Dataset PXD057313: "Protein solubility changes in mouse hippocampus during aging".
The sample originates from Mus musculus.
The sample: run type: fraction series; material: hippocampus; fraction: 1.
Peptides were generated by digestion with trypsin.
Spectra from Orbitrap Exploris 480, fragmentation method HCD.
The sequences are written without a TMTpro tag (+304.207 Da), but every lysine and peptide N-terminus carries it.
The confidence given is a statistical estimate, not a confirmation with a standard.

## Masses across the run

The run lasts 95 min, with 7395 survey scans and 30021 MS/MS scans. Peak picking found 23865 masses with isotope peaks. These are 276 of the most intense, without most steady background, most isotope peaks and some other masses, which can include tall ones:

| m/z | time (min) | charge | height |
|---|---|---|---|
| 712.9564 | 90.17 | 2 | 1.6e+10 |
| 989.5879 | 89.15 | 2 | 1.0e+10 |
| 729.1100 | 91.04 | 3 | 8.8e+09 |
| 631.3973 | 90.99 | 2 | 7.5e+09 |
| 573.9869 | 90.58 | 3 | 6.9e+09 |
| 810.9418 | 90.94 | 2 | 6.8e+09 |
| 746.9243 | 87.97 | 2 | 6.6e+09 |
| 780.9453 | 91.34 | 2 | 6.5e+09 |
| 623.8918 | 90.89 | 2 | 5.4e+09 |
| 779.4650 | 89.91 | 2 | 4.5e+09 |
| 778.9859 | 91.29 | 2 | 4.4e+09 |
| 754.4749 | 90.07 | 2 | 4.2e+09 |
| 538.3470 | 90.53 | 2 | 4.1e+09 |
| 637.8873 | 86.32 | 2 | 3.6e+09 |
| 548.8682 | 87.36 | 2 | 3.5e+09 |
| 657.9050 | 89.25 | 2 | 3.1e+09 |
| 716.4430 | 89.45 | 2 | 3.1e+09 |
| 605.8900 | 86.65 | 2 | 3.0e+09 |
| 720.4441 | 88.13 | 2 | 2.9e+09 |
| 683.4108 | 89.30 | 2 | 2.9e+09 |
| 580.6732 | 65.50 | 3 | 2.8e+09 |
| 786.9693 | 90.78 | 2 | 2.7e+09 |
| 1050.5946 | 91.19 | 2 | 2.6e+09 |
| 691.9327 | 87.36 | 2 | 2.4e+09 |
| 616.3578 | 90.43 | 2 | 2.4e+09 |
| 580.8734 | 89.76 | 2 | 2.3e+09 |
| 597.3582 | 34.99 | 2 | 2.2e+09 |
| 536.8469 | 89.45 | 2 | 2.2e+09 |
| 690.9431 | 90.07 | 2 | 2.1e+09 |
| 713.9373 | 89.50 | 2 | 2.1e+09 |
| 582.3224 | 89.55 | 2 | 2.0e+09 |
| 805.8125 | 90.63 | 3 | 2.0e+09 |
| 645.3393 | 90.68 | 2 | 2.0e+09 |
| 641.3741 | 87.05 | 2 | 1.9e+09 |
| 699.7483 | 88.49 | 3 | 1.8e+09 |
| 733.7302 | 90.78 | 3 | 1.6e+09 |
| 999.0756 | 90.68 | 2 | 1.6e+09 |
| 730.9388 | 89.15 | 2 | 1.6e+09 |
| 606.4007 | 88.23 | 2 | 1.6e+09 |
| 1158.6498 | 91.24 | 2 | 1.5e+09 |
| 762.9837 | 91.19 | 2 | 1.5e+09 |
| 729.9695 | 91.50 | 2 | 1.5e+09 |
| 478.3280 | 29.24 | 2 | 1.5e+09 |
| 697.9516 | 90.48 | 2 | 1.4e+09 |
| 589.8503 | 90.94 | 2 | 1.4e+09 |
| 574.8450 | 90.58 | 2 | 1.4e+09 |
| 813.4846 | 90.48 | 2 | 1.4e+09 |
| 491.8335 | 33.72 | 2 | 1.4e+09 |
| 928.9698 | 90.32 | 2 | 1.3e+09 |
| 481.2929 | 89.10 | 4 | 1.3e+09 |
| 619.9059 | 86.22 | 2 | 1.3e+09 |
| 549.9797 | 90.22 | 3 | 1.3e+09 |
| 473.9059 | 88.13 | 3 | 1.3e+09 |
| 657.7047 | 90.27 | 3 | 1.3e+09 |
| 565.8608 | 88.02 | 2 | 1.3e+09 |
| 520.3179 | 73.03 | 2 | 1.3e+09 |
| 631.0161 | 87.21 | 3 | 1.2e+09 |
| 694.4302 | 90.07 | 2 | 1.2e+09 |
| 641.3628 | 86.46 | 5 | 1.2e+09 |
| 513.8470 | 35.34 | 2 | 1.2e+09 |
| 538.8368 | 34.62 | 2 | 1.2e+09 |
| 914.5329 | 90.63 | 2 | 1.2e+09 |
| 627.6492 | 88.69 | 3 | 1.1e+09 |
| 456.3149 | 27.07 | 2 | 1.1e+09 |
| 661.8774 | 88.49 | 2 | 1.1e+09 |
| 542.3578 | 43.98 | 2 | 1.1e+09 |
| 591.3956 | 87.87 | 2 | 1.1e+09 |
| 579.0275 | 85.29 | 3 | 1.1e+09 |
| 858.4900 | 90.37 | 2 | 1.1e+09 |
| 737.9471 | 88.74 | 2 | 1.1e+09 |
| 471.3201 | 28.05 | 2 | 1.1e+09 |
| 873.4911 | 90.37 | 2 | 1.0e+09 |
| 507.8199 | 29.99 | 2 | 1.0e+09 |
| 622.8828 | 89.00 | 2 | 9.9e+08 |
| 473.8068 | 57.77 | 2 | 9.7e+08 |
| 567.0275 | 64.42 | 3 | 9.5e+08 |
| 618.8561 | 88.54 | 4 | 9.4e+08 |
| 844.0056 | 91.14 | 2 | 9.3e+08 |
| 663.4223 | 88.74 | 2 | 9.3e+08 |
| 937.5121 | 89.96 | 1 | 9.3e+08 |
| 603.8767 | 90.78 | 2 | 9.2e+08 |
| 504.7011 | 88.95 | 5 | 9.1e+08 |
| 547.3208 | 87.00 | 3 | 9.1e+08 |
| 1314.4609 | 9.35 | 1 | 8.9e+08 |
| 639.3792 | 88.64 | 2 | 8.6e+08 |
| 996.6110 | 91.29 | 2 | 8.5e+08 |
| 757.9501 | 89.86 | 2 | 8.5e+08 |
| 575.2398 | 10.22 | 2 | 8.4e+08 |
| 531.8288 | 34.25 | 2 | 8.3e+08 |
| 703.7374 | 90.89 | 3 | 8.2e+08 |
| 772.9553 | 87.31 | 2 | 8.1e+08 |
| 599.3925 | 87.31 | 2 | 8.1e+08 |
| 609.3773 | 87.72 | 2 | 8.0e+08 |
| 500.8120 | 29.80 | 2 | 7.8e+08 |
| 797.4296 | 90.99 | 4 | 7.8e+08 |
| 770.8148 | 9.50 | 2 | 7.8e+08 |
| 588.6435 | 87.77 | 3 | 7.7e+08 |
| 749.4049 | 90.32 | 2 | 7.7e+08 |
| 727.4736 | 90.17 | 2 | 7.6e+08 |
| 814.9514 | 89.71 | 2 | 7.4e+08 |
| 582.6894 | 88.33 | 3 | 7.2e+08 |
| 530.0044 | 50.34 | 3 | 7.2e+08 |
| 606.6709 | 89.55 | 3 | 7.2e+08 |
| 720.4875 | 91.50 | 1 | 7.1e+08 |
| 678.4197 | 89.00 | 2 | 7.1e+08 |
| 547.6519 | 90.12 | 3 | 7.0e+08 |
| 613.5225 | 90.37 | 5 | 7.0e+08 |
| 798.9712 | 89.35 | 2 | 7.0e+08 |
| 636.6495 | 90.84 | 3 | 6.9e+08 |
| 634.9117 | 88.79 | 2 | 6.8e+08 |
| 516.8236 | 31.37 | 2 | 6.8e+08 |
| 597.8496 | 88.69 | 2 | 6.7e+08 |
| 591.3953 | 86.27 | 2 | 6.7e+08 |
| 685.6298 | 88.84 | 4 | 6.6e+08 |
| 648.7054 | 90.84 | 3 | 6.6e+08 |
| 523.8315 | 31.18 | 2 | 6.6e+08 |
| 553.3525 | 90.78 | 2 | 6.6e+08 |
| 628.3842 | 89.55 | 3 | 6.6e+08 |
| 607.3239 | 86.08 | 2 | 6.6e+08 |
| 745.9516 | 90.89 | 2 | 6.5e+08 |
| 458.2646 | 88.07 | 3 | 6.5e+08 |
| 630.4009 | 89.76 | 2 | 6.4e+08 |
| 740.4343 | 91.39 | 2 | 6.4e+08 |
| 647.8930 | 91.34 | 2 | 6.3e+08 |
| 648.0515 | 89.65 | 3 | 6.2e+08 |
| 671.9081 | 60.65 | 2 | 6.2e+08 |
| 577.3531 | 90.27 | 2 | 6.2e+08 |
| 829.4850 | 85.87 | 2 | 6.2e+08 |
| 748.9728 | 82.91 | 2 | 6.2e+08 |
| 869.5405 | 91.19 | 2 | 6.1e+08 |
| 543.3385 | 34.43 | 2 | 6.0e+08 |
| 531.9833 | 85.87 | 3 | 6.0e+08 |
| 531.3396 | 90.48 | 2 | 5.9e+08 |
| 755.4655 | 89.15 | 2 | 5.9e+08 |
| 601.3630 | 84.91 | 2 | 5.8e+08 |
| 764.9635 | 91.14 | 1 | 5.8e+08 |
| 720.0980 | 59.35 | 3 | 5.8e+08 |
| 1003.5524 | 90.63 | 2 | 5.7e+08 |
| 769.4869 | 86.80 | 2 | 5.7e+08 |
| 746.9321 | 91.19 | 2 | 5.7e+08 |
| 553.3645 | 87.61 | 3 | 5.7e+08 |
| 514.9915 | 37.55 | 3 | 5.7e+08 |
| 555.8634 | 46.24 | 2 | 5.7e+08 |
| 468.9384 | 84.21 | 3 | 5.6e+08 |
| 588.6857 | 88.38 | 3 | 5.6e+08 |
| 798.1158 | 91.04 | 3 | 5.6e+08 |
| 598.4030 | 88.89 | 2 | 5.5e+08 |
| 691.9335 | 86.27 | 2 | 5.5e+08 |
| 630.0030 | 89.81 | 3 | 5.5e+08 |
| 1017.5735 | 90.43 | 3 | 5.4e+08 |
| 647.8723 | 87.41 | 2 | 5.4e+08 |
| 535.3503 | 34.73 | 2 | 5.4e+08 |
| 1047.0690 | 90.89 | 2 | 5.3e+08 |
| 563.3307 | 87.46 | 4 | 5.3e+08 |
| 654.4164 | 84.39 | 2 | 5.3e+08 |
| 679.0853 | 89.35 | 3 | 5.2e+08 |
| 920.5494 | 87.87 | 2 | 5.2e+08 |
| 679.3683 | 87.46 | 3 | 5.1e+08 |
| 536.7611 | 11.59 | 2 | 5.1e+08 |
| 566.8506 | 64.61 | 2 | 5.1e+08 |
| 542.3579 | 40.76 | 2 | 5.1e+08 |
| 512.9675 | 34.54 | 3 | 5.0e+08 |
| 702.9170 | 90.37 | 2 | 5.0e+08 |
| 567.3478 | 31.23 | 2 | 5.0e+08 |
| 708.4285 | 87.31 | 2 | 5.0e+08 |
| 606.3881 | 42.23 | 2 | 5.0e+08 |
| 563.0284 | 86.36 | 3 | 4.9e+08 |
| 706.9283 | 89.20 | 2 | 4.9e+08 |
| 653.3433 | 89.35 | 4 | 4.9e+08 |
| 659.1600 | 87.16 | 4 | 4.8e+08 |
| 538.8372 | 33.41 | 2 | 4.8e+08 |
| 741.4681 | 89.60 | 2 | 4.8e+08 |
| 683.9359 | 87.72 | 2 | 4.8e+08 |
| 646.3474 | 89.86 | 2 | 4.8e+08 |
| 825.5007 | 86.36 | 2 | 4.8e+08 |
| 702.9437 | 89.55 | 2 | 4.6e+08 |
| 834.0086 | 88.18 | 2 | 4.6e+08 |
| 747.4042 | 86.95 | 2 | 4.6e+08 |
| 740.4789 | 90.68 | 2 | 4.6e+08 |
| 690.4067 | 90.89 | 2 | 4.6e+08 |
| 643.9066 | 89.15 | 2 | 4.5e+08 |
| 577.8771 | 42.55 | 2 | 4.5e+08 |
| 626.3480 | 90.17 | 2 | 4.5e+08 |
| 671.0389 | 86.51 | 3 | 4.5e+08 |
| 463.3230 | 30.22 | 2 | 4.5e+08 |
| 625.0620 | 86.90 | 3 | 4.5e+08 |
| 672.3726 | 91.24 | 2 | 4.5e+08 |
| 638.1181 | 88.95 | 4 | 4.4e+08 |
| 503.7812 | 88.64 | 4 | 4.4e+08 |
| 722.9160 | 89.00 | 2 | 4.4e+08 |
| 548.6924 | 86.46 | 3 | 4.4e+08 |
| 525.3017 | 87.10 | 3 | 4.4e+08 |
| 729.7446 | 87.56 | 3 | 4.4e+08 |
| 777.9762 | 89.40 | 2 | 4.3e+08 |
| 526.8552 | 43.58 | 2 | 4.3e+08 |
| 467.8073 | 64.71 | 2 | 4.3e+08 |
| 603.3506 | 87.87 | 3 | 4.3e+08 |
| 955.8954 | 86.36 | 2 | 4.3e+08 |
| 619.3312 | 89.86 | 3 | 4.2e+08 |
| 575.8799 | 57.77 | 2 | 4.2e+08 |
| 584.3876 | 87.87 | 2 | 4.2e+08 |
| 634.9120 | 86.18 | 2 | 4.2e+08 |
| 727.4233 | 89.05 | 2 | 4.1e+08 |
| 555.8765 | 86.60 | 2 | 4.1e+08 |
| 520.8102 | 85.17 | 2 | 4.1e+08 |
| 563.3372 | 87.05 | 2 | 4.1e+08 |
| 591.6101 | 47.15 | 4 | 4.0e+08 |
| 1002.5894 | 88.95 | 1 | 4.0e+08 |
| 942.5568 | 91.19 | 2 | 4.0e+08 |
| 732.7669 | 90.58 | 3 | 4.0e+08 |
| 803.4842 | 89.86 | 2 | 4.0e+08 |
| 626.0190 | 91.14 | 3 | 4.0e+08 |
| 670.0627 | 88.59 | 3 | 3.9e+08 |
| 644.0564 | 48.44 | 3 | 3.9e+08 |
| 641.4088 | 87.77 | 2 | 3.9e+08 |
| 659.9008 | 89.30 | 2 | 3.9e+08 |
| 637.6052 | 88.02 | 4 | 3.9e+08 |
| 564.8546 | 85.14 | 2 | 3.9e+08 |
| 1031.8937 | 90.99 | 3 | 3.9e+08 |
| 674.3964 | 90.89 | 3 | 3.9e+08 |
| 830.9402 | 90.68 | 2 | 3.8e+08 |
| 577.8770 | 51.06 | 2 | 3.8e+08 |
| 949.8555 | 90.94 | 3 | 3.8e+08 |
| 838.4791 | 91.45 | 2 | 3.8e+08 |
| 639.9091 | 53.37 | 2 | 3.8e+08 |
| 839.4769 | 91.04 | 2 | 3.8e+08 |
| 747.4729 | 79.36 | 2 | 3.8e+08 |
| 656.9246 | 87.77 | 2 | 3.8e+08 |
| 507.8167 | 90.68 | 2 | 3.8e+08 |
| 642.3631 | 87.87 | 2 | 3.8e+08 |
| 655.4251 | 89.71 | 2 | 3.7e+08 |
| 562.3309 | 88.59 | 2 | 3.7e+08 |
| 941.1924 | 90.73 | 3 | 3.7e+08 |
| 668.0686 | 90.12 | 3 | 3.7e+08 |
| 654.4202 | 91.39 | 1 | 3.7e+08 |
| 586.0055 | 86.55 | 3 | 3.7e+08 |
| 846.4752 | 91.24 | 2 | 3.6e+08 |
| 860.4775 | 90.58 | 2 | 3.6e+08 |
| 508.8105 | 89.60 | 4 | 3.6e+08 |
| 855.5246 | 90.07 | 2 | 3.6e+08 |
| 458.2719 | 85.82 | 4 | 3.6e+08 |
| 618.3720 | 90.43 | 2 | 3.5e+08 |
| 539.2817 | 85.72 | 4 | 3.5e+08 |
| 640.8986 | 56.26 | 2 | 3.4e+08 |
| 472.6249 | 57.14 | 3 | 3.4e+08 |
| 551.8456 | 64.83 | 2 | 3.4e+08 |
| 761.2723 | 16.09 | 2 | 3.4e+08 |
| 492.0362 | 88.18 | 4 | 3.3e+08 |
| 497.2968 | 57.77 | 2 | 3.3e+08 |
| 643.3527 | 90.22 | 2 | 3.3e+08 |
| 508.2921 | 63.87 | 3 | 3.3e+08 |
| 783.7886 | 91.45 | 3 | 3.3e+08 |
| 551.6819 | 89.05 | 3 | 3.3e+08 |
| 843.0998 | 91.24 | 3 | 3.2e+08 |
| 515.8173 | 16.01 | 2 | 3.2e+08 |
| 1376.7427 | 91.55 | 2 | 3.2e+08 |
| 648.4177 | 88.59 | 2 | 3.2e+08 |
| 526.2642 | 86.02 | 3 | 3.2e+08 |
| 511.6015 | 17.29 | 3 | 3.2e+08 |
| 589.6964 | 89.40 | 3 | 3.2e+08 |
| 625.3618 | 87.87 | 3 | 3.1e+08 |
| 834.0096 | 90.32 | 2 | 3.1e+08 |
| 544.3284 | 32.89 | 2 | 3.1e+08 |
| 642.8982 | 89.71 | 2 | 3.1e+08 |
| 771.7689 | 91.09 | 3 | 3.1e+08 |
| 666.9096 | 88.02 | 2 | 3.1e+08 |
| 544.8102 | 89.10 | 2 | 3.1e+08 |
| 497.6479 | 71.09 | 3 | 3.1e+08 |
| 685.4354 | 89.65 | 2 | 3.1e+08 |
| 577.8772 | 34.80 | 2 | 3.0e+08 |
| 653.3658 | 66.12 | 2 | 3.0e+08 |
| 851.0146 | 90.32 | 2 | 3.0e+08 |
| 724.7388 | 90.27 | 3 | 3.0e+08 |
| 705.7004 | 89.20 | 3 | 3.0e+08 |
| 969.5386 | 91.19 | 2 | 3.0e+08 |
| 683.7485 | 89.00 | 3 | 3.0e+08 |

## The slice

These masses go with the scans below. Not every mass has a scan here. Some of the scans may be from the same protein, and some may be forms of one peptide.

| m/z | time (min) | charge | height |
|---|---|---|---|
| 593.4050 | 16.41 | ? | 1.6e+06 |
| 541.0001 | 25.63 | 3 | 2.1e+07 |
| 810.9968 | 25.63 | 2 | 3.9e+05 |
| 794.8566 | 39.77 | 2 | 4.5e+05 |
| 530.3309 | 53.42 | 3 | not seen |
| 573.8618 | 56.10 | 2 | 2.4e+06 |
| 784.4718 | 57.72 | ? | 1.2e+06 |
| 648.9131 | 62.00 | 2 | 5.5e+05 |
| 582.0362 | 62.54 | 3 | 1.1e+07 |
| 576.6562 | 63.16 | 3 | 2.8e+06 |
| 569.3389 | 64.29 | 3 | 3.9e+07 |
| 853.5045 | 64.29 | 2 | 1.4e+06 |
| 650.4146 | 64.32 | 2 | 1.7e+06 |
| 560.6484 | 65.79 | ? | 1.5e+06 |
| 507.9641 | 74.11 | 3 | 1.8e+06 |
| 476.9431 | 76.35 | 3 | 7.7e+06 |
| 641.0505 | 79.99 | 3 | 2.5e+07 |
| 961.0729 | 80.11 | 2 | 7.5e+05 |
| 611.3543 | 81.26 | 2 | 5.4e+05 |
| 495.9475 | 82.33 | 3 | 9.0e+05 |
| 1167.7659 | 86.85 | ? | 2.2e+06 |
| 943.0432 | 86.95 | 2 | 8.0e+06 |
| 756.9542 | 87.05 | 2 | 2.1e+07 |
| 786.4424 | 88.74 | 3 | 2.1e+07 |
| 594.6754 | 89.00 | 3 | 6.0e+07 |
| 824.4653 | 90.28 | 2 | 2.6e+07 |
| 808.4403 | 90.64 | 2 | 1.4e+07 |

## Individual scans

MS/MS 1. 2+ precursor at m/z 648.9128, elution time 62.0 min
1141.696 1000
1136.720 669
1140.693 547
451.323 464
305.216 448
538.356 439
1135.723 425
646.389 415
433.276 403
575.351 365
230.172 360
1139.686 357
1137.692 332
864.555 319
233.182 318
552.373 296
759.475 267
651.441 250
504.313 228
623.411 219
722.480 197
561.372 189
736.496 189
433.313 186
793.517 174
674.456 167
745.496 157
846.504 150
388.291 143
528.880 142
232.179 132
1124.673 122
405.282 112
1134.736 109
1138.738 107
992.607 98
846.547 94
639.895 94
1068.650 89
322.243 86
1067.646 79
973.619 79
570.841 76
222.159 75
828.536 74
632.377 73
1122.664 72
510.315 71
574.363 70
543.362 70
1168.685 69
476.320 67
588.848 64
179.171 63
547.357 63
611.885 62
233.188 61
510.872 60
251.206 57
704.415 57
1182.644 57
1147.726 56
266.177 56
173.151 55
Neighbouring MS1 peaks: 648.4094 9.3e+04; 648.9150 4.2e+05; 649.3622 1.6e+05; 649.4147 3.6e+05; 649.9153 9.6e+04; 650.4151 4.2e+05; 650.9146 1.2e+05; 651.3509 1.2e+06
Proposed sequence: QAAALSK
ID confidence: 0.99
Other possibilities: none in contention
From: Hypoxia up-regulated protein 1 (Hyou1, Q9JKR6) (or a close relative)
Assigned peaks:
y1+	451.323
intact tag	305.216
y2+	538.356
b4+	646.389
b1+	433.276
b3+	575.351
y6+	864.555
b5+	759.475
y3+	651.441
b2+	504.313
y4+	722.480
y1-H2O+	433.313
y5+	793.517
b6+	846.504
a1+	405.282
y6-H2O+	846.547
a2+	476.320
a3+	547.357

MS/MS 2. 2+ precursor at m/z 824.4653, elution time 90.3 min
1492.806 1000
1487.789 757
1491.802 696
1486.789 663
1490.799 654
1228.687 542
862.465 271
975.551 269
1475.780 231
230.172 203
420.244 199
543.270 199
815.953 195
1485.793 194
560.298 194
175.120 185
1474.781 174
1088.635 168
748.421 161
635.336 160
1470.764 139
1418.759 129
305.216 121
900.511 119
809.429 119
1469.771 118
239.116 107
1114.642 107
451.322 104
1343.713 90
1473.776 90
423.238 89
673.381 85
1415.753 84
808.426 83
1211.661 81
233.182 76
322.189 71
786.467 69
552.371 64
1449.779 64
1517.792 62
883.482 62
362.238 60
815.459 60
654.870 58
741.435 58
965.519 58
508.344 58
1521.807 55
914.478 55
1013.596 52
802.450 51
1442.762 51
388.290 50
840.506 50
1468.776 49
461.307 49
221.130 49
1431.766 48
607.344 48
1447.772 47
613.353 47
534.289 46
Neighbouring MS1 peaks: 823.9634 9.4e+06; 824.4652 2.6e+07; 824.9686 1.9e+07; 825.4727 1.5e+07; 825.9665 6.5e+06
Proposed sequence: DNTINLIHTFR
ID confidence: 0.99
Other possibilities: none in contention
From: Actin-related protein 2/3 complex subunit 2 (Arpc2, Q9CVB6)
Assigned peaks:
y10+	1228.687
b5+	862.465
b6+	975.551
b1+	420.244
y4-NH3+	543.270
precursor-NH3++	815.953
y4+	560.298
y1+	175.120
b7+	1088.635
b4+	748.421
b3+	635.336
intact tag	305.216
y7+	900.511
y9+	1114.642
y3+	423.238
y5+	673.381
y10-NH3+	1211.661
y2+	322.189
y6+	786.467
y7-NH3+	883.482
precursor-H2O++	815.459
b9-H2O++	654.870
y8+	1013.596
a3+	607.344
b8++	613.353
b2+	534.289

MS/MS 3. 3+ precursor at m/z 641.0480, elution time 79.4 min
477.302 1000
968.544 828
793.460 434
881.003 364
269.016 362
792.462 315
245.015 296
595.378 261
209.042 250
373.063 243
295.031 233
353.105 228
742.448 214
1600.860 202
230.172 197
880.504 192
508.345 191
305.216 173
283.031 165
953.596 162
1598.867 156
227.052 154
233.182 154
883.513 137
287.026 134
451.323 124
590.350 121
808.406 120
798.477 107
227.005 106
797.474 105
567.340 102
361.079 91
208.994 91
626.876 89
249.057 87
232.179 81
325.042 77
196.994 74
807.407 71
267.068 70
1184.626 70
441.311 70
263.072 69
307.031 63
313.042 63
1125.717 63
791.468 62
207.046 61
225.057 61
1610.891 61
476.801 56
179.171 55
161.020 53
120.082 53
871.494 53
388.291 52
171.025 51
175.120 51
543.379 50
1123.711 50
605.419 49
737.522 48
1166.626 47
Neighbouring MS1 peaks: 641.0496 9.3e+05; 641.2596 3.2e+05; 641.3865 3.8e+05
Proposed sequence: KTDPEFSGK
ID confidence: 0.99
Other possibilities: none in contention
From: G protein-regulated inducer of neurite outgrowth 1 (Gprin1, Q3UNH4)
Assigned peaks:
b3++	477.302
y6+	968.544
y3+	595.378
y4+	742.448
y2+	508.345
intact tag	305.216
b3+	953.596
y1+	451.323
b5++	590.350
y8+	1184.626
F immonium	120.082
y5+	871.494
b1+	737.522

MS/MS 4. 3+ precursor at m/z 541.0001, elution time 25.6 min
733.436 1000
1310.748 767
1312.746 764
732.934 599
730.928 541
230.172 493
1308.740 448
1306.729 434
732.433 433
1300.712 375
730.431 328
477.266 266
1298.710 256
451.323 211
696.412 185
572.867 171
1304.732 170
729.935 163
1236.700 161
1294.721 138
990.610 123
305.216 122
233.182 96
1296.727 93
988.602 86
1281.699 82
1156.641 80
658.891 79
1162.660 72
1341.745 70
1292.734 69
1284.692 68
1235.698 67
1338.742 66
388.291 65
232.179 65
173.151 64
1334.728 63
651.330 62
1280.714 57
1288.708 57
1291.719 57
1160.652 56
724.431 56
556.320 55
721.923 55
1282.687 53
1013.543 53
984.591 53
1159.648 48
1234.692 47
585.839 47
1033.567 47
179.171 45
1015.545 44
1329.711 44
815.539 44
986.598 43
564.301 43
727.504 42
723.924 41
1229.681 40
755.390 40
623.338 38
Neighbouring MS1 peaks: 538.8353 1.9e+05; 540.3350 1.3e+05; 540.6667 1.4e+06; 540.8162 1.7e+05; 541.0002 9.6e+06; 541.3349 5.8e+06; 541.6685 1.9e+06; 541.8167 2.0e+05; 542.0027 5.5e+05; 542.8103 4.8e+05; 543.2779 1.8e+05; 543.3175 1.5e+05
Proposed sequence: GDSSSKK
ID confidence: 0.90
Other possibilities: none in contention
From: Protein disulfide-isomerase A6 (Pdia6, Q922R8)
Assigned peaks:
b2+	477.266
y1+	451.323
y5++	572.867
intact tag	305.216
b4+	651.330
b6++	585.839
b3+	564.301
a4+	623.338

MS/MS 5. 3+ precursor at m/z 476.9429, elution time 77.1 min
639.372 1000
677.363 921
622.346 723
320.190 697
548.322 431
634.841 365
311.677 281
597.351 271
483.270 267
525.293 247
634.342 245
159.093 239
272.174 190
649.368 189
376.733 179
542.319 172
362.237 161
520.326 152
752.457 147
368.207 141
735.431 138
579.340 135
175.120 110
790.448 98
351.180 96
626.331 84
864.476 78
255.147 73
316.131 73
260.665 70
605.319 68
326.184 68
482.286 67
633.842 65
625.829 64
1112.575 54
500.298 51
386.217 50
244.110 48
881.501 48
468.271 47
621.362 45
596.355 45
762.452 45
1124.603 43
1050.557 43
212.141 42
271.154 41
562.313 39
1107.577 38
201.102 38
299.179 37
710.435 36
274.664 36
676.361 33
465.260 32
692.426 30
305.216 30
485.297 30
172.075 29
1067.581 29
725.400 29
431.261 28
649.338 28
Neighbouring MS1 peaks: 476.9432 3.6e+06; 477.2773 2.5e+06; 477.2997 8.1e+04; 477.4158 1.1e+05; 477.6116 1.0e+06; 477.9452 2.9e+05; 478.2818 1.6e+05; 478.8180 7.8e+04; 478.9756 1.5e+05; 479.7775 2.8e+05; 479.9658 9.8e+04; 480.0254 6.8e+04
Proposed sequence: GWELPGGRPR
ID confidence: 0.99
Other possibilities: none in contention
From: Apical junction component 1 homolog (Ajm1, A2AJA9)
Assigned peaks:
y6+	639.372
b3+	677.363
y6-NH3+	622.346
y6++	320.190
b2+	548.322
y6-NH3++	311.677
y5-NH3+	525.293
W immonium	159.093
y2+	272.174
a3+	649.368
y7++	376.733
y5+	542.319
b1+	362.237
a2+	520.326
y7+	752.457
internal-PGGR	368.207
y7-NH3+	735.431
y1+	175.120
b4+	790.448
y8-NH3+	864.476
y2-NH3+	255.147
internal-WE	316.131
y8+	881.501
y4-NH3+	468.271
a4+	762.452
y9-NH3+	1050.557
internal-GGR	271.154
internal-PGGRP	465.260
intact tag	305.216
y4+	485.297
y9+	1067.581

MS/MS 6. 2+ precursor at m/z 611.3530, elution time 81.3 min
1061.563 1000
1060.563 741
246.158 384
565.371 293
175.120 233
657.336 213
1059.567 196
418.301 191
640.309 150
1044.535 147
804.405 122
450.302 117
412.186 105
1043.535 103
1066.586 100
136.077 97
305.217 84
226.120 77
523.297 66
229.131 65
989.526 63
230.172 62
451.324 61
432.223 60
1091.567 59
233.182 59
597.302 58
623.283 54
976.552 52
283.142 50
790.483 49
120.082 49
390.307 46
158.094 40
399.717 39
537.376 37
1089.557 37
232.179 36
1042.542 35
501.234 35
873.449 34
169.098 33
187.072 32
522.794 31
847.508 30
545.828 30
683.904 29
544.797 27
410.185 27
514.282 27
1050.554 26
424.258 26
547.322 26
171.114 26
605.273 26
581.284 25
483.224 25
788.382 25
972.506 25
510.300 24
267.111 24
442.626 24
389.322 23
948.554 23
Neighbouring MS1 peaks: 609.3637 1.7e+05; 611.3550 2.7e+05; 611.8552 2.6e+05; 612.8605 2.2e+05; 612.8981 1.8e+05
Proposed sequence: LFPQGEAR
ID confidence: 0.99
Other possibilities: none in contention
From: Nestin (Nes, Q6P5H2)
Assigned peaks:
y2+	246.158
b2+	565.371
y1+	175.120
y6+	657.336
b1+	418.301
y6-NH3+	640.309
y7+	804.405
internal-PQGE	412.186
intact tag	305.217
y2-NH3+	229.131
y4+	432.223
b6+	976.552
internal-PQG	283.142
b4+	790.483
F immonium	120.082
a1+	390.307
y1-NH3+	158.094
a2+	537.376
b5+	847.508
internal-PQGEA	483.224
a6+	948.554

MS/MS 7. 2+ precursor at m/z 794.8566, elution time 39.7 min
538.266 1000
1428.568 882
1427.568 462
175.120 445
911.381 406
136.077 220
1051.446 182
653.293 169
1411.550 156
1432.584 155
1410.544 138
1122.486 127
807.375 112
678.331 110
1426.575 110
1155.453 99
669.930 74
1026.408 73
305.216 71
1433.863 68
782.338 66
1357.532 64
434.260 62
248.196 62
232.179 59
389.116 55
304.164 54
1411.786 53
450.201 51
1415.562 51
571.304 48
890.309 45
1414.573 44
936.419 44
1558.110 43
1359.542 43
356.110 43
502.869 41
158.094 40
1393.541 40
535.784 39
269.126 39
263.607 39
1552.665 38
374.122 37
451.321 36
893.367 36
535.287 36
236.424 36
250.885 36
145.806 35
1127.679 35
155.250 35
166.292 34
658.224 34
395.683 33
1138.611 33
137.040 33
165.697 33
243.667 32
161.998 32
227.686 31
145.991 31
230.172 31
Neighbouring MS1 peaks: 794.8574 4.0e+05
Proposed sequence: EEDEEDAYER
ID confidence: 0.99
Other possibilities: none in contention
From: RNA-binding protein 25 (Rbm25, B2RY56)
Assigned peaks:
y4+	538.266
y1+	175.120
y7+	911.381
Y immonium	136.077
b6+	1051.446
y5+	653.293
b7+	1122.486
b4+	807.375
b3+	678.331
y9+	1155.453
y8+	1026.408
intact tag	305.216
y6+	782.338
b1+	434.260
y2+	304.164
y3-NH3+	450.201
b5+	936.419
internal-EDE-H2O	356.110
y1-NH3+	158.094
internal-EDE	374.122
y7-H2O+	893.367

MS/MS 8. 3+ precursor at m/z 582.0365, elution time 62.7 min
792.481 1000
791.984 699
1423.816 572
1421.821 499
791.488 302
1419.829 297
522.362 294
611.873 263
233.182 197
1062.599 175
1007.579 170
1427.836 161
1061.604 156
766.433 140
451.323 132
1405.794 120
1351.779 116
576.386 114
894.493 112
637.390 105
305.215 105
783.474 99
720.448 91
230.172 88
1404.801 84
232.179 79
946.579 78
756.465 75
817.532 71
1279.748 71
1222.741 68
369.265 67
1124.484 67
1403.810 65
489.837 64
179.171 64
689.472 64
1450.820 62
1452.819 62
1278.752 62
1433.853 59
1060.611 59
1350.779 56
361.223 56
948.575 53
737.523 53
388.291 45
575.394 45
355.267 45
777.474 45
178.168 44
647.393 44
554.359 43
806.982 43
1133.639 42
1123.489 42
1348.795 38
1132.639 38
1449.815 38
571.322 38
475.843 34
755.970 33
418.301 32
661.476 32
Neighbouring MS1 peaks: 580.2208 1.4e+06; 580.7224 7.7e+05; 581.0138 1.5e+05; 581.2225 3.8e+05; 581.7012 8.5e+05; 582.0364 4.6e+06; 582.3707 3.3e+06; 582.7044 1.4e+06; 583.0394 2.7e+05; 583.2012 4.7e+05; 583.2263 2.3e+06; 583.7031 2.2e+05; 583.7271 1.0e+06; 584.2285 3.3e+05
Proposed sequence: KLQEDAK
ID confidence: 0.99
Other possibilities: none in contention
From: Formin-like protein 2 (Fmnl2, A2APV2)
Assigned peaks:
y2+	522.362
b5++	611.873
y6+	1007.579
y4+	766.433
y1+	451.323
y5+	894.493
y3+	637.390
intact tag	305.215
b5+	1222.741
b1++	369.265
b3++	489.837
b1+	737.523
b6++	647.393
b4++	554.359

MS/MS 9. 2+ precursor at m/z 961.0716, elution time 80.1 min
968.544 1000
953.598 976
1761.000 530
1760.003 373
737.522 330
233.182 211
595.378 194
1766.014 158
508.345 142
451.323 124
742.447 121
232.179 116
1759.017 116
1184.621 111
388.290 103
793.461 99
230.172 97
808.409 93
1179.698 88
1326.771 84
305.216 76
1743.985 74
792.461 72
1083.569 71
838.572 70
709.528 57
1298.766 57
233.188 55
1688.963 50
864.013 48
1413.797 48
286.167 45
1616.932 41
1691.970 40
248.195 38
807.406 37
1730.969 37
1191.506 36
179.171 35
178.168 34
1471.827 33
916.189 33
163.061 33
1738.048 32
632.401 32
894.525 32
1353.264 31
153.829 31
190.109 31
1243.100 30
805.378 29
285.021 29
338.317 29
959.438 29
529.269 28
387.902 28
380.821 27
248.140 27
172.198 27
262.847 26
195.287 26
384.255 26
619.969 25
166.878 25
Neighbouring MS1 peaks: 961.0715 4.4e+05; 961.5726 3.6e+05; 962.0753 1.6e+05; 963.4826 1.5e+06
The same neutral mass as scan 3, at another charge. Recurring here: that scan's b1+, b3+, y1+, y2+, y3+, y4+, y6+ and y8+.
Proposed sequence: KTDPEFSGK
ID confidence: 0.99
Other possibilities: none in contention
From: G protein-regulated inducer of neurite outgrowth 1 (Gprin1, Q3UNH4)
Assigned peaks:
y6+	968.544
b3+	953.598
b1+	737.522
y3+	595.378
y2+	508.345
y1+	451.323
y4+	742.447
y8+	1184.621
b5+	1179.698
b6+	1326.771
intact tag	305.216
y7+	1083.569
b2+	838.572
a1+	709.528
a6+	1298.766
b7+	1413.797

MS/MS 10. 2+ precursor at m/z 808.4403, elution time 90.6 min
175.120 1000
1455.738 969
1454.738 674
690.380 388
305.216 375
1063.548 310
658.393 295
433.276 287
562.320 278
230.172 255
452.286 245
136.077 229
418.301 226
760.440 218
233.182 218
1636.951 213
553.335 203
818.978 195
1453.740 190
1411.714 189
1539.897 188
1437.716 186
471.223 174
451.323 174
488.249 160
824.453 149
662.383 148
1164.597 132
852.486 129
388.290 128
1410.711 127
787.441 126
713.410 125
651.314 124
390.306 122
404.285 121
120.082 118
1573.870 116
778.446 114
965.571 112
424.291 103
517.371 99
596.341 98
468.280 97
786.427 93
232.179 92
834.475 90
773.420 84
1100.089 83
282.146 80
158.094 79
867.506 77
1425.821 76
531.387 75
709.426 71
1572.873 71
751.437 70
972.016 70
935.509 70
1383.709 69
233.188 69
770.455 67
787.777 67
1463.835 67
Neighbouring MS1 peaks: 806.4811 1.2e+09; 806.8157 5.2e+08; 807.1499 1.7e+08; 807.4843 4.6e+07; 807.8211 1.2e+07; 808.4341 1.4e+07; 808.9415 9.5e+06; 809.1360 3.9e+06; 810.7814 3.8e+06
Proposed sequence: FTPTTIYPTDR
ID confidence: 0.99
Other possibilities: none in contention
From: Apical junction component 1 homolog (Ajm1, A2AJA9)
Assigned peaks:
y1+	175.120
intact tag	305.216
y9+	1063.548
b1+	452.286
Y immonium	136.077
b2+	553.335
y4-NH3+	471.223
y4+	488.249
y10+	1164.597
b5+	852.486
y5+	651.314
F immonium	120.082
b6+	965.571
a1+	424.291
b5-H2O+	834.475
y1-NH3+	158.094
b4+	751.437

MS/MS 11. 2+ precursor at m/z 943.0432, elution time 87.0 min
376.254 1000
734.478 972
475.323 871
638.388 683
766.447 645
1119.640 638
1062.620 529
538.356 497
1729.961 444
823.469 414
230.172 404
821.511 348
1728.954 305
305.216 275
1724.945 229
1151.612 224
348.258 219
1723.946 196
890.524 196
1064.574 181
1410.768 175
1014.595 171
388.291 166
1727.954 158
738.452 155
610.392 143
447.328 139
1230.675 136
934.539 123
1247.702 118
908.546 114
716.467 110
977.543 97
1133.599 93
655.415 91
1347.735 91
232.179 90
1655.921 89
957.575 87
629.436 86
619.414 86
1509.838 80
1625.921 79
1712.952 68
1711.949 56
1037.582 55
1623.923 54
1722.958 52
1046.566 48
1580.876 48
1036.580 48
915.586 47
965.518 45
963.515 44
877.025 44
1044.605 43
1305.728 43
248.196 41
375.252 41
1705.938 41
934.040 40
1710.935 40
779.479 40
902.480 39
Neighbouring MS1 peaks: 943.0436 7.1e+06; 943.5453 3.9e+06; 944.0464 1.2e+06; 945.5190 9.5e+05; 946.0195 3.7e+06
Proposed sequence: AVYQGPGSSPVKS
ID confidence: 0.99
Other possibilities: none in contention
From: Catechol O-methyltransferase (Comt, O88587)
Assigned peaks:
b1+	376.254
y4+	734.478
b2+	475.323
b3+	638.388
b4+	766.447
y9+	1119.640
y8+	1062.620
y2+	538.356
b5+	823.469
y5+	821.511
intact tag	305.216
b9+	1151.612
a1+	348.258
b12++	890.524
b8+	1064.574
y11+	1410.768
a4+	738.452
a3+	610.392
a2+	447.328
y10-NH3+	1230.675
precursor-NH3++	934.539
y10+	1247.702
y6+	908.546
y4-H2O+	716.467
b7+	977.543
b9-H2O+	1133.599
b11+	1347.735
internal-PVK	629.436
y3-H2O+	619.414
y12+	1509.838
a8+ iso1	1037.582
b8-H2O+	1046.566
a8+	1036.580
y8-H2O+	1044.605
precursor-H2O++	934.040

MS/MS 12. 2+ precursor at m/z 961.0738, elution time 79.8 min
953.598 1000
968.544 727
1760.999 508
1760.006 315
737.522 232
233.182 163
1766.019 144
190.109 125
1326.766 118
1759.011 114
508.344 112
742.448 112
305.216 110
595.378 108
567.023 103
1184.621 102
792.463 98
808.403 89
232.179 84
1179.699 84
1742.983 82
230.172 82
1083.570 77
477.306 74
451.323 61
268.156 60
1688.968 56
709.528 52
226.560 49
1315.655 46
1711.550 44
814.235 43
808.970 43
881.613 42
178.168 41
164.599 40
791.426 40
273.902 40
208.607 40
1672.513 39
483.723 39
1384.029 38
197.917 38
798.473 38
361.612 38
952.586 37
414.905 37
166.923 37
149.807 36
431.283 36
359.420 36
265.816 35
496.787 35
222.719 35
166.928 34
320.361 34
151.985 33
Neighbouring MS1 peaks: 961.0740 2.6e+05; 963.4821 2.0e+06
Same precursor as scan 9 and at about the same time. The peaks in common include scan 9's b6+, y1+, y2+, y3+, y4+, y6+, y7+ and y8+.
Proposed sequence: KTDPEFSGK
ID confidence: 0.99
Other possibilities: none in contention
From: G protein-regulated inducer of neurite outgrowth 1 (Gprin1, Q3UNH4)
Assigned peaks:
b3+	953.598
y6+	968.544
b1+	737.522
b6+	1326.766
y2+	508.344
y4+	742.448
intact tag	305.216
y3+	595.378
y8+	1184.621
b5+	1179.699
y7+	1083.570
y1+	451.323
a1+	709.528

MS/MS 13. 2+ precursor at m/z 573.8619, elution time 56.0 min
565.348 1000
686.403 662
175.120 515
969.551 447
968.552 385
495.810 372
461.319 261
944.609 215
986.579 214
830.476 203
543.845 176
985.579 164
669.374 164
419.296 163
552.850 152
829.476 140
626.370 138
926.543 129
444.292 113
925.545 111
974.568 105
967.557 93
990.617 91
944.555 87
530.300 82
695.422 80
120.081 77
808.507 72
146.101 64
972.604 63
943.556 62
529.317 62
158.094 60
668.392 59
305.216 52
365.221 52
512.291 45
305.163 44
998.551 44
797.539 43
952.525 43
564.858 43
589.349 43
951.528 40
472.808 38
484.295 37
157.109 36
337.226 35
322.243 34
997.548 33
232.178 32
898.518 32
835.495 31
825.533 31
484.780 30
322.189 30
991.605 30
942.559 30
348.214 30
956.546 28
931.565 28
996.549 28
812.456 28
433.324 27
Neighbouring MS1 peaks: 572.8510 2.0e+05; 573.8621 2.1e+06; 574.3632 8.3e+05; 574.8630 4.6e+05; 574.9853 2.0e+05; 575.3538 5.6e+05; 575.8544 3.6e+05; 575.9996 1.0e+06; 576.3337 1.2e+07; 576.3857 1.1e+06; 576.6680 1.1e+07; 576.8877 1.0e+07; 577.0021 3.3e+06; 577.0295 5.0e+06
Proposed sequence: RPPGLFR
ID confidence: 0.90
Other possibilities: none in contention
From: G protein-regulated inducer of neurite outgrowth 1 (Gprin1, Q3UNH4)
Assigned peaks:
precursor-NH3++	565.348
y6+	686.403
y1+	175.120
b1+	461.319
a6+	944.609
y6-NH3+	669.374
b4-NH3+	695.422
F immonium	120.081
b5-NH3+	808.507
b6+	972.604
y1-NH3+	158.094
intact tag	305.216
internal-PPGL	365.221
internal-PPGLF	512.291
y2-NH3+	305.163
a5+	797.539
precursor-H2O++	564.858
y5+	589.349
y1-H2O+	157.109
b5+	825.533
y2+	322.189
b4-NH3++	348.214
a1+	433.324

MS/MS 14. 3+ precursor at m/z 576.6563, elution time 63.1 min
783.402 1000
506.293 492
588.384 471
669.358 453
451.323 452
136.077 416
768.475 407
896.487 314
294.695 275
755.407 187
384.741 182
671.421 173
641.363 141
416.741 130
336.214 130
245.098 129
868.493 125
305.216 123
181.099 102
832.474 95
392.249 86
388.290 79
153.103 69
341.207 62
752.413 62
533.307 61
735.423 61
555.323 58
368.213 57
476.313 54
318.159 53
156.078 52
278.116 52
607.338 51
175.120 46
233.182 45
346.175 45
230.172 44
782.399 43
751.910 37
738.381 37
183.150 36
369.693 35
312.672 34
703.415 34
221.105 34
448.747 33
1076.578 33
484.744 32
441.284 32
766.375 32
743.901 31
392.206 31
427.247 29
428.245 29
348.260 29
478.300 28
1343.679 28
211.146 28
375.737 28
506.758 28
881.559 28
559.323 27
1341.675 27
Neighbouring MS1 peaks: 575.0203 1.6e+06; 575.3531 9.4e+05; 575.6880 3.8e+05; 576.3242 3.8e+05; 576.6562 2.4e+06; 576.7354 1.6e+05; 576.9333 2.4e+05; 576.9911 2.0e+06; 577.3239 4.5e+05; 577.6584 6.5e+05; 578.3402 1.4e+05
Proposed sequence: SNYNLPM[+15.9949]HK
ID confidence: 0.99
Other possibilities: none in contention
From: Large ribosomal subunit protein uL4 (Rpl4, Q9D8E6)
Assigned peaks:
b4+	783.402
b2+	506.293
y2+	588.384
b3+	669.358
y1+	451.323
Y immonium	136.077
y4-CH4SO+	768.475
b5+	896.487
y2++	294.695
a4+	755.407
y4-CH4SO++	384.741
y3-CH4SO+	671.421
a3+	641.363
y4++	416.741
y3-CH4SO++	336.214
internal-PM[+15.9949]	245.098
a5+	868.493
intact tag	305.216
y4+	832.474
b1+	392.249
y3+	735.423
precursor-CH4SO+++	555.323
y3++	368.213
internal-NY	278.116
internal-LP-CO	183.150
b7-CH4SO+	1076.578
b4-NH3+	766.375
a2+	478.300
internal-LP	211.146
y5-CH4SO+	881.559

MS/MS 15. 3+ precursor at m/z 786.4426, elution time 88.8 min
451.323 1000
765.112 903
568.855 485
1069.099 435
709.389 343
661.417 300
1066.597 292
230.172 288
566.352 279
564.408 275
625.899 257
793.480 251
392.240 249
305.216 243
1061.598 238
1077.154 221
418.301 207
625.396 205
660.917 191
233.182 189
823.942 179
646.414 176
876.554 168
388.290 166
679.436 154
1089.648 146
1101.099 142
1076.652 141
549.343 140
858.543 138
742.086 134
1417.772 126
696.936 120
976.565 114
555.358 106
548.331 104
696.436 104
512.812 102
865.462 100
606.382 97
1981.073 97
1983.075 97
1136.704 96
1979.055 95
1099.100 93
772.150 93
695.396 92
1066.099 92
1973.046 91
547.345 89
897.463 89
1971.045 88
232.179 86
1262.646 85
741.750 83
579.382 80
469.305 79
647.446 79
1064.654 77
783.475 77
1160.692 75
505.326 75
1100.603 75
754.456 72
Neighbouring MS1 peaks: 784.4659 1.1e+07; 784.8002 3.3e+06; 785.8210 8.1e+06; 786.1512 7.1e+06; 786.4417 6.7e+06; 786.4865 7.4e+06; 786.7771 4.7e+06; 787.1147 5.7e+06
Proposed sequence: TSILRPGGSEDASAM[+15.9949]LK
ID confidence: 0.90
Other possibilities: none in contention
From: Thimet oligopeptidase (Thop1, Q8C1A5)
Assigned peaks:
y1+	451.323
precursor-CH4SO+++	765.112
b11++	709.389
y2+	564.408
intact tag	305.216
b14++	823.942
y6-CH4SO+	876.554
b5-NH3+	858.543
b11+	1417.772
b3+	606.382
b15++	897.463
y3-CH4SO+	647.446

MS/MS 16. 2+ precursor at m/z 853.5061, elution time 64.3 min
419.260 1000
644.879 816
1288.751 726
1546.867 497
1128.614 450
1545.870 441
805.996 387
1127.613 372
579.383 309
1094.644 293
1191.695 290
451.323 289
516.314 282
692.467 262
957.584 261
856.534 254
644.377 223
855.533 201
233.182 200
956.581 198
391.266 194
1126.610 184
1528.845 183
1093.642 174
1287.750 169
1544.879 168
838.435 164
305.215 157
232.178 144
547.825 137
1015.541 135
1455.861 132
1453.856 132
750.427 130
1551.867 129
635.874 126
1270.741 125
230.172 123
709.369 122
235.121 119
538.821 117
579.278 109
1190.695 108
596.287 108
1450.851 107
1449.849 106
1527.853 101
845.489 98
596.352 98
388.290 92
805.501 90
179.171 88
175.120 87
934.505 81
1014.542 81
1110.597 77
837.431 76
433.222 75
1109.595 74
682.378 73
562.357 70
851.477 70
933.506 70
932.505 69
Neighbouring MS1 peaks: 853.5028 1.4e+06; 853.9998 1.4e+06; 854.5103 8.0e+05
Proposed sequence: NPPHTYIQK
ID confidence: 0.99
Other possibilities: none in contention
From: Formin-like protein 2 (Fmnl2, A2APV2) (or a close relative)
Assigned peaks:
b1+	419.260
y2+	579.383
y1+	451.323
b2+	516.314
y3+	692.467
y8++	644.377
y4+	855.533
y5+	956.581
a1+	391.266
y6+	1093.642
y8+	1287.750
intact tag	305.215
b4+	750.427
internal-PPHTYI	709.369
y7+	1190.695
internal-PPHTY	596.287
b6+	1014.542
b7-NH3+	1110.597
internal-PPHT	433.222
y2-NH3+	562.357
b5+	851.477

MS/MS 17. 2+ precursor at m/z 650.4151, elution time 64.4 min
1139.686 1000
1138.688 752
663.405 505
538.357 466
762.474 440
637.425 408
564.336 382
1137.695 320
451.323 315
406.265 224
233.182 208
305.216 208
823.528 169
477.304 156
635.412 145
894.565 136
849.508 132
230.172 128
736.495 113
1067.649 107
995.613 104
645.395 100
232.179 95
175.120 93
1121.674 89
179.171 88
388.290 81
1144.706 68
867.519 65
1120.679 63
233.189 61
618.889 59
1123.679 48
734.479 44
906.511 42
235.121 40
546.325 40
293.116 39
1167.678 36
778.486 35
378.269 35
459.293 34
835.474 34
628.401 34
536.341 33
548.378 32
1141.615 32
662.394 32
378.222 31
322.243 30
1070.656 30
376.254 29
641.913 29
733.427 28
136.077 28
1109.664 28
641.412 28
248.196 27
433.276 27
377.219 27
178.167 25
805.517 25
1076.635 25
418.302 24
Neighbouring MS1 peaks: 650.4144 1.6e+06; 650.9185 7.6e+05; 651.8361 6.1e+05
Proposed sequence: TASVVSK
ID confidence: 0.99
Other possibilities: none in contention
From: Interferon-stimulated 20 kDa exonuclease-like 2 (Isg20l2, Q3U1G5)
Assigned peaks:
b4+	663.405
y2+	538.357
b5+	762.474
y3+	637.425
b3+	564.336
y1+	451.323
b1+	406.265
intact tag	305.216
y5+	823.528
b2+	477.304
a4+	635.412
y6+	894.565
b6+	849.508
y4+	736.495
b4-H2O+	645.395
a5+	734.479
b3-H2O+	546.325
a1+	378.269
b2-H2O+	459.293
a3+	536.341
precursor-H2O++ iso1	641.913
precursor-H2O++	641.412
y5-H2O+	805.517

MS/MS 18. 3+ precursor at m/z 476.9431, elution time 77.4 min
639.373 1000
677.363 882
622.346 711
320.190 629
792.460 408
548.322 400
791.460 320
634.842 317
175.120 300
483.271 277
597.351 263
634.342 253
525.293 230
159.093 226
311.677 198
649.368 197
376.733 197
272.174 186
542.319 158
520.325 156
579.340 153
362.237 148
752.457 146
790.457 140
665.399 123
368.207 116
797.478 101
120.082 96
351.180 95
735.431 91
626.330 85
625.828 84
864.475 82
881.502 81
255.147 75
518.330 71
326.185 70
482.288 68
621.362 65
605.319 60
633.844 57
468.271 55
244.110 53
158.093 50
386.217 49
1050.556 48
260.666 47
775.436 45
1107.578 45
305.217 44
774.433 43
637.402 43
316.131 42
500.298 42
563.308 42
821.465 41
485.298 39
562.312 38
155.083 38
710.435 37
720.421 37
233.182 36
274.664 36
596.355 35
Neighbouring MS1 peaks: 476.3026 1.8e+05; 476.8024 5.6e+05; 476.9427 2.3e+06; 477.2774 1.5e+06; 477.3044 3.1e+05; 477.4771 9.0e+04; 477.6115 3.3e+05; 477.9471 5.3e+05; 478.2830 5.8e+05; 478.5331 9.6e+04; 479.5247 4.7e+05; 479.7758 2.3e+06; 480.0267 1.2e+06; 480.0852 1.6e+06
The same precursor as scan 5 and at about the same time. Recurring here: scan 5's y2+, y4+, y5+, y6+, y6++, y7+, y7++ and y8+.
Proposed sequence: GWELPGGRPR
ID confidence: 0.99
Other possibilities: none in contention
From: Apical junction component 1 homolog (Ajm1, A2AJA9)
Assigned peaks:
y6+	639.373
b3+	677.363
y6-NH3+	622.346
y6++	320.190
b2+	548.322
y1+	175.120
y5-NH3+	525.293
W immonium	159.093
y6-NH3++	311.677
a3+	649.368
y7++	376.733
y2+	272.174
y5+	542.319
a2+	520.325
b1+	362.237
y7+	752.457
internal-PGGR	368.207
y7-NH3+	735.431
y8-NH3+	864.475
y8+	881.502
y2-NH3+	255.147
y4-NH3+	468.271
y1-NH3+	158.093
y9-NH3+	1050.556
intact tag	305.217
internal-WE	316.131
y4+	485.298
internal-PG	155.083

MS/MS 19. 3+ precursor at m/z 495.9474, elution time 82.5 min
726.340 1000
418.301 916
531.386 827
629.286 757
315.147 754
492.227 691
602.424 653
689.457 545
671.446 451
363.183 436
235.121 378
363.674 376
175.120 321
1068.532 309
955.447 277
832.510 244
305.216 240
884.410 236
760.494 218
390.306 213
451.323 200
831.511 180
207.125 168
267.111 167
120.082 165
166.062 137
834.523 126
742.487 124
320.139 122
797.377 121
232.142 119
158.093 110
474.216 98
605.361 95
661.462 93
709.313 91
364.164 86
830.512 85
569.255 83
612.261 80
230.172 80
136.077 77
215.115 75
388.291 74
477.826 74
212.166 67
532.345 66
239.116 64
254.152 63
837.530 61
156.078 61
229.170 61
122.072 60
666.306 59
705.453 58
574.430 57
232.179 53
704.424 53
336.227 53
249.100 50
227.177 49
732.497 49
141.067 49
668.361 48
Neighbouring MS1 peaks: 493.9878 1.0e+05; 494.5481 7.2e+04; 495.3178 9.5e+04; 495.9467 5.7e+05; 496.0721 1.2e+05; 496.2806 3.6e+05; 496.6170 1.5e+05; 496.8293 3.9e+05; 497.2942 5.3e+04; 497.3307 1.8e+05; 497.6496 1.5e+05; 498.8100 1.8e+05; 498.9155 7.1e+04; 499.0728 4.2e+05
Proposed sequence: ILASAPHEMGR
ID confidence: 0.99
Other possibilities: none in contention
From: A-kinase anchor protein 6 (Akap6, Q2VEB4)
Assigned peaks:
y6+	726.340
b1+	418.301
b2+	531.386
y5+	629.286
y5++	315.147
y4+	492.227
b3+	602.424
b4+	689.457
b4-H2O+	671.446
y3+	363.183
internal-PH	235.121
y6++	363.674
y1+	175.120
y10+	1068.532
y9+	955.447
intact tag	305.216
y8+	884.410
b5+	760.494
a1+	390.306
internal-PH-CO	207.125
internal-HE	267.111
b5-H2O+	742.487
y7+	797.377
y2+	232.142
y1-NH3+	158.093
y4-H2O+	474.216
a4+	661.462
y6-NH3+	709.313
internal-PHE	364.164
y5-NH3+	612.261
y2-NH3+	215.115
internal-HE-CO	239.116
a3+	574.430
internal-HE-H2O	249.100
a5+	732.497

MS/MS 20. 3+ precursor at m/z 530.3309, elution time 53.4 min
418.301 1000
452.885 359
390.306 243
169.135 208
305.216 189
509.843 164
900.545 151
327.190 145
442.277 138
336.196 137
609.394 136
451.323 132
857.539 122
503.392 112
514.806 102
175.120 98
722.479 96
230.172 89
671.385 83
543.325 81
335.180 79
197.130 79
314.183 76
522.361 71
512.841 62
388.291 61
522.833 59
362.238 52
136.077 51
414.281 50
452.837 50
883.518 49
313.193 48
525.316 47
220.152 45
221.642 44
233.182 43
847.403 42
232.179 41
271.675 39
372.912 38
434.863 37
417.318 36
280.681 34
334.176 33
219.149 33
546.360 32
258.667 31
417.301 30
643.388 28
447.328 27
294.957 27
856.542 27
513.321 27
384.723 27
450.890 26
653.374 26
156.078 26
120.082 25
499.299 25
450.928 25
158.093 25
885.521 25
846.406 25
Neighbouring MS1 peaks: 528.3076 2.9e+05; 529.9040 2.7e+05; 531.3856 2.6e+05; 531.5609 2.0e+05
Proposed sequence: HTQPVLSAK
ID confidence: 0.99
Other possibilities: none in contention
From: E3 ubiquitin-protein ligase Arkadia (Rnf111, Q99ML9)
Assigned peaks:
intact tag	305.216
b3-H2O++	327.190
b1+	442.277
b3++	336.196
y3+	609.394
y1+	451.323
y4+	722.479
b3+	671.385
b2+	543.325
y2+	522.361
a1+	414.281
b2-H2O+	525.316
b1++	221.642
a3+	643.388
b4++	384.723
b3-H2O+	653.374

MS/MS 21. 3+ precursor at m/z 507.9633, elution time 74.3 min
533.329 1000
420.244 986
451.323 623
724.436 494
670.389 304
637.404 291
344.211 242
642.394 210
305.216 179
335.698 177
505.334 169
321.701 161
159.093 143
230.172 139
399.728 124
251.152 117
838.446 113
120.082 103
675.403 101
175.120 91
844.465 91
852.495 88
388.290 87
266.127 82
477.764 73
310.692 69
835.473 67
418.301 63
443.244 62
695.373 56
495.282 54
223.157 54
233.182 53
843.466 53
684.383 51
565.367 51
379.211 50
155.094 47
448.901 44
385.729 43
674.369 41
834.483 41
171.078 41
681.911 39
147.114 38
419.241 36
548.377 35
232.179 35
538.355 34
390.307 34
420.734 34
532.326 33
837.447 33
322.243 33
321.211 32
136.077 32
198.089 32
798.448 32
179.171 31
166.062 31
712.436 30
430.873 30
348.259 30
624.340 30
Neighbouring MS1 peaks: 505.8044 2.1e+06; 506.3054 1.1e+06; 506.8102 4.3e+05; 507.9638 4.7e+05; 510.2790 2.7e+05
Proposed sequence: DLHQSWK
ID confidence: 0.99
Other possibilities: none in contention
From: Geranylgeranyl transferase type-1 subunit beta (Pggt1b, Q8BUY9)
Assigned peaks:
b2+	533.329
b1+	420.244
y1+	451.323
y3+	724.436
b3+	670.389
y2+	637.404
a3+	642.394
intact tag	305.216
b3++	335.698
a2+	505.334
W immonium	159.093
b4++	399.728
internal-LH	251.152
y4+	852.495
internal-HQ	266.127
y2-NH3++	310.692
y4-NH3+	835.473
b5++	443.244
y5++	495.282
internal-LH-CO	223.157
internal-LHQ	379.211
y4-H2O+	834.483
b4+	798.448

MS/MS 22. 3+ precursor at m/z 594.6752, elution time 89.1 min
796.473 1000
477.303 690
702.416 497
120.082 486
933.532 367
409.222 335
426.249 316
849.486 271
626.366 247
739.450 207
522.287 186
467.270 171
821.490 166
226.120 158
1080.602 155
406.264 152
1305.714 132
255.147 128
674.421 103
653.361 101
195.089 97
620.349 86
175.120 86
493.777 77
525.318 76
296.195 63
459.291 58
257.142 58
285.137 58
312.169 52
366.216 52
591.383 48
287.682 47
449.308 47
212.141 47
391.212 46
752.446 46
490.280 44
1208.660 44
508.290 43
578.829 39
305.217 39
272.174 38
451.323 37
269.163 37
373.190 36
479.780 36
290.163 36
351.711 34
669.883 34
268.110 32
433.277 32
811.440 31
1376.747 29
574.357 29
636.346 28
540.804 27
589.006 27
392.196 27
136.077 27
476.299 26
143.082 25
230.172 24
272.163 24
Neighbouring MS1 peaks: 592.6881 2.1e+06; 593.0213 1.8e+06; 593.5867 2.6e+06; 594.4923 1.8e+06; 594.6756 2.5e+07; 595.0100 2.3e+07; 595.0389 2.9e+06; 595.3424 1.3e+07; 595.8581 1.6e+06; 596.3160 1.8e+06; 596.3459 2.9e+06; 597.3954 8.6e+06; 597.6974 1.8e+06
Proposed sequence: TAPQFHGLTVPGPR
ID confidence: 0.99
Other possibilities: none in contention
From: Apical junction component 1 homolog (Ajm1, A2AJA9)
Assigned peaks:
y8+	796.473
b2+	477.303
b4+	702.416
F immonium	120.082
y9+	933.532
y4-NH3+	409.222
y4+	426.249
b5+	849.486
y6+	626.366
y7+	739.450
b7++	522.287
y9++	467.270
a5+	821.490
internal-PQ	226.120
y10+	1080.602
b1+	406.264
y12+	1305.714
y2-NH3+	255.147
a4+	674.421
y12++	653.361
internal-HG	195.089
b9-H2O++	620.349
y1+	175.120
b6++	493.777
y5+	525.318
b2-H2O+	459.291
internal-FH-CO	257.142
internal-FH	285.137
y3-NH3+	312.169
a2+	449.308
y11+	1208.660
y5-NH3+	508.290
b8++	578.829
intact tag	305.217
y2+	272.174
internal-PQF	373.190
b10-H2O++	669.883
y13+	1376.747
b3+	574.357
y10++	540.804
internal-GLT	272.163

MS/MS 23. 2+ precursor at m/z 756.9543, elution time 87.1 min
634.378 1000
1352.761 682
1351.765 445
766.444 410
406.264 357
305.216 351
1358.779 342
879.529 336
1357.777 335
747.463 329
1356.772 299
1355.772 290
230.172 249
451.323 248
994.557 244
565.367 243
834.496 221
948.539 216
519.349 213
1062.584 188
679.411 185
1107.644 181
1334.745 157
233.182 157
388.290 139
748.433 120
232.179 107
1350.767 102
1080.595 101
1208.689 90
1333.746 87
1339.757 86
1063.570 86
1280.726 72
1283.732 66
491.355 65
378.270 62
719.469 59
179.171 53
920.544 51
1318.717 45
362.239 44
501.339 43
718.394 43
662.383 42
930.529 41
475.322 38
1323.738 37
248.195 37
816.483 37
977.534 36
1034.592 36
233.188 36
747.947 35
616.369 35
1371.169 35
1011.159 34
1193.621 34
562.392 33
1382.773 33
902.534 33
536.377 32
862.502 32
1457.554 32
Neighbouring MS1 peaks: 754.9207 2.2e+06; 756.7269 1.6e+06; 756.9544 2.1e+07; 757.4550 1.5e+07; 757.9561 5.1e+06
Proposed sequence: TIDLSNNK
ID confidence: 0.99
Other possibilities: none in contention
From: Leucine-rich repeat-containing protein 57 (Lrrc57, Q9D1G5)
Assigned peaks:
b3+	634.378
y4+	766.444
b1+	406.264
intact tag	305.216
y5+	879.529
b4+	747.463
y1+	451.323
y6+	994.557
y2+	565.367
b5+	834.496
b6+	948.539
b2+	519.349
b7+	1062.584
y3+	679.411
y7+	1107.644
precursor-NH3++	748.433
a2+	491.355
a1+	378.270
a4+	719.469
a6+	920.544
b2-H2O+	501.339
y3-NH3+	662.383
b6-H2O+	930.529
b5-H2O+	816.483
y6-NH3+	977.534
a7+	1034.592
precursor-H2O++	747.947
b3-H2O+	616.369
y5-NH3+	862.502

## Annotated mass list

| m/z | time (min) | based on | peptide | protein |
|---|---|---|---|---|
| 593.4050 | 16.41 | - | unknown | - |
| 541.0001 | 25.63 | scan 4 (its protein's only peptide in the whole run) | GDSSSKK | Pdia6 (rests on one peptide) |
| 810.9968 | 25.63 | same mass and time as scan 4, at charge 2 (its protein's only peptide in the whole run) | GDSSSKK | Pdia6 (rests on one peptide) |
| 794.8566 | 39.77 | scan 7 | EEDEEDAYER | Rbm25 |
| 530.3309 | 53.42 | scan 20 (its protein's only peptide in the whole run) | HTQPVLSAK | Rnf111 (rests on one peptide) |
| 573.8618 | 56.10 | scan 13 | RPPGLFR | Gprin1 |
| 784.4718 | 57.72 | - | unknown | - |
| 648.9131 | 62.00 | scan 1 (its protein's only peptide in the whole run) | QAAALSK | Hyou1 (or a close relative) (rests on one peptide) |
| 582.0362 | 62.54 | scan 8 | KLQEDAK | Fmnl2 |
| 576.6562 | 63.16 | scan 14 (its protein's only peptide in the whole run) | SNYNLPM[+15.9949]HK | Rpl4 (rests on one peptide) |
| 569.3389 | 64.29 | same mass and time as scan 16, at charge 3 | NPPHTYIQK | Fmnl2 (or a close relative) |
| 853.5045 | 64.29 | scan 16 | NPPHTYIQK | Fmnl2 (or a close relative) |
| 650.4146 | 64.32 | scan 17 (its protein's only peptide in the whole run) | TASVVSK | Isg20l2 (rests on one peptide) |
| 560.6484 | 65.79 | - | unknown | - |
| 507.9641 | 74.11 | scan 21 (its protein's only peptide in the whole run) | DLHQSWK | Pggt1b (rests on one peptide) |
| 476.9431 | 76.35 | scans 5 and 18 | GWELPGGRPR | Ajm1 |
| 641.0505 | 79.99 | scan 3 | KTDPEFSGK | Gprin1 |
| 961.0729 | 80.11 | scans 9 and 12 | KTDPEFSGK | Gprin1 |
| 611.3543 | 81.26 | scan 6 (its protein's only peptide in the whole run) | LFPQGEAR | Nes (rests on one peptide) |
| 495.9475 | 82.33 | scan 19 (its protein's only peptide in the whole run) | ILASAPHEMGR | Akap6 (rests on one peptide) |
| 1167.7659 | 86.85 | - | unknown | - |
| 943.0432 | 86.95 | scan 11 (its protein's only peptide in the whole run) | AVYQGPGSSPVKS | Comt (rests on one peptide) |
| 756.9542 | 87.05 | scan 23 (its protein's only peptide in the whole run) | TIDLSNNK | Lrrc57 (rests on one peptide) |
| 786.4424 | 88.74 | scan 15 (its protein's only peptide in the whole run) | TSILRPGGSEDASAM[+15.9949]LK | Thop1 (rests on one peptide) |
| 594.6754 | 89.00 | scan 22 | TAPQFHGLTVPGPR | Ajm1 |
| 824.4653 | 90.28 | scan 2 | DNTINLIHTFR | Arpc2 |
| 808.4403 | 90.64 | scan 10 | FTPTTIYPTDR | Ajm1 |

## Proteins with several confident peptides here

- Scans 3, 9, 12 and 13: 2 peptides of G protein-regulated inducer of neurite outgrowth 1 (Gprin1, Q3UNH4). These scans cover residues 246-254 and 906-912 of its 932 residues.
- Scans 5, 10, 18 and 22: 3 peptides of Apical junction component 1 homolog (Ajm1, A2AJA9). These scans cover residues 218-231, 550-559 and 932-942 of its 974 residues.
- Scans 8 and 16: 2 peptides of Formin-like protein 2 (Fmnl2, A2APV2). These scans cover residues 74-82 and 938-944 of its 1086 residues. 1 of the peptides could also come from a close relative.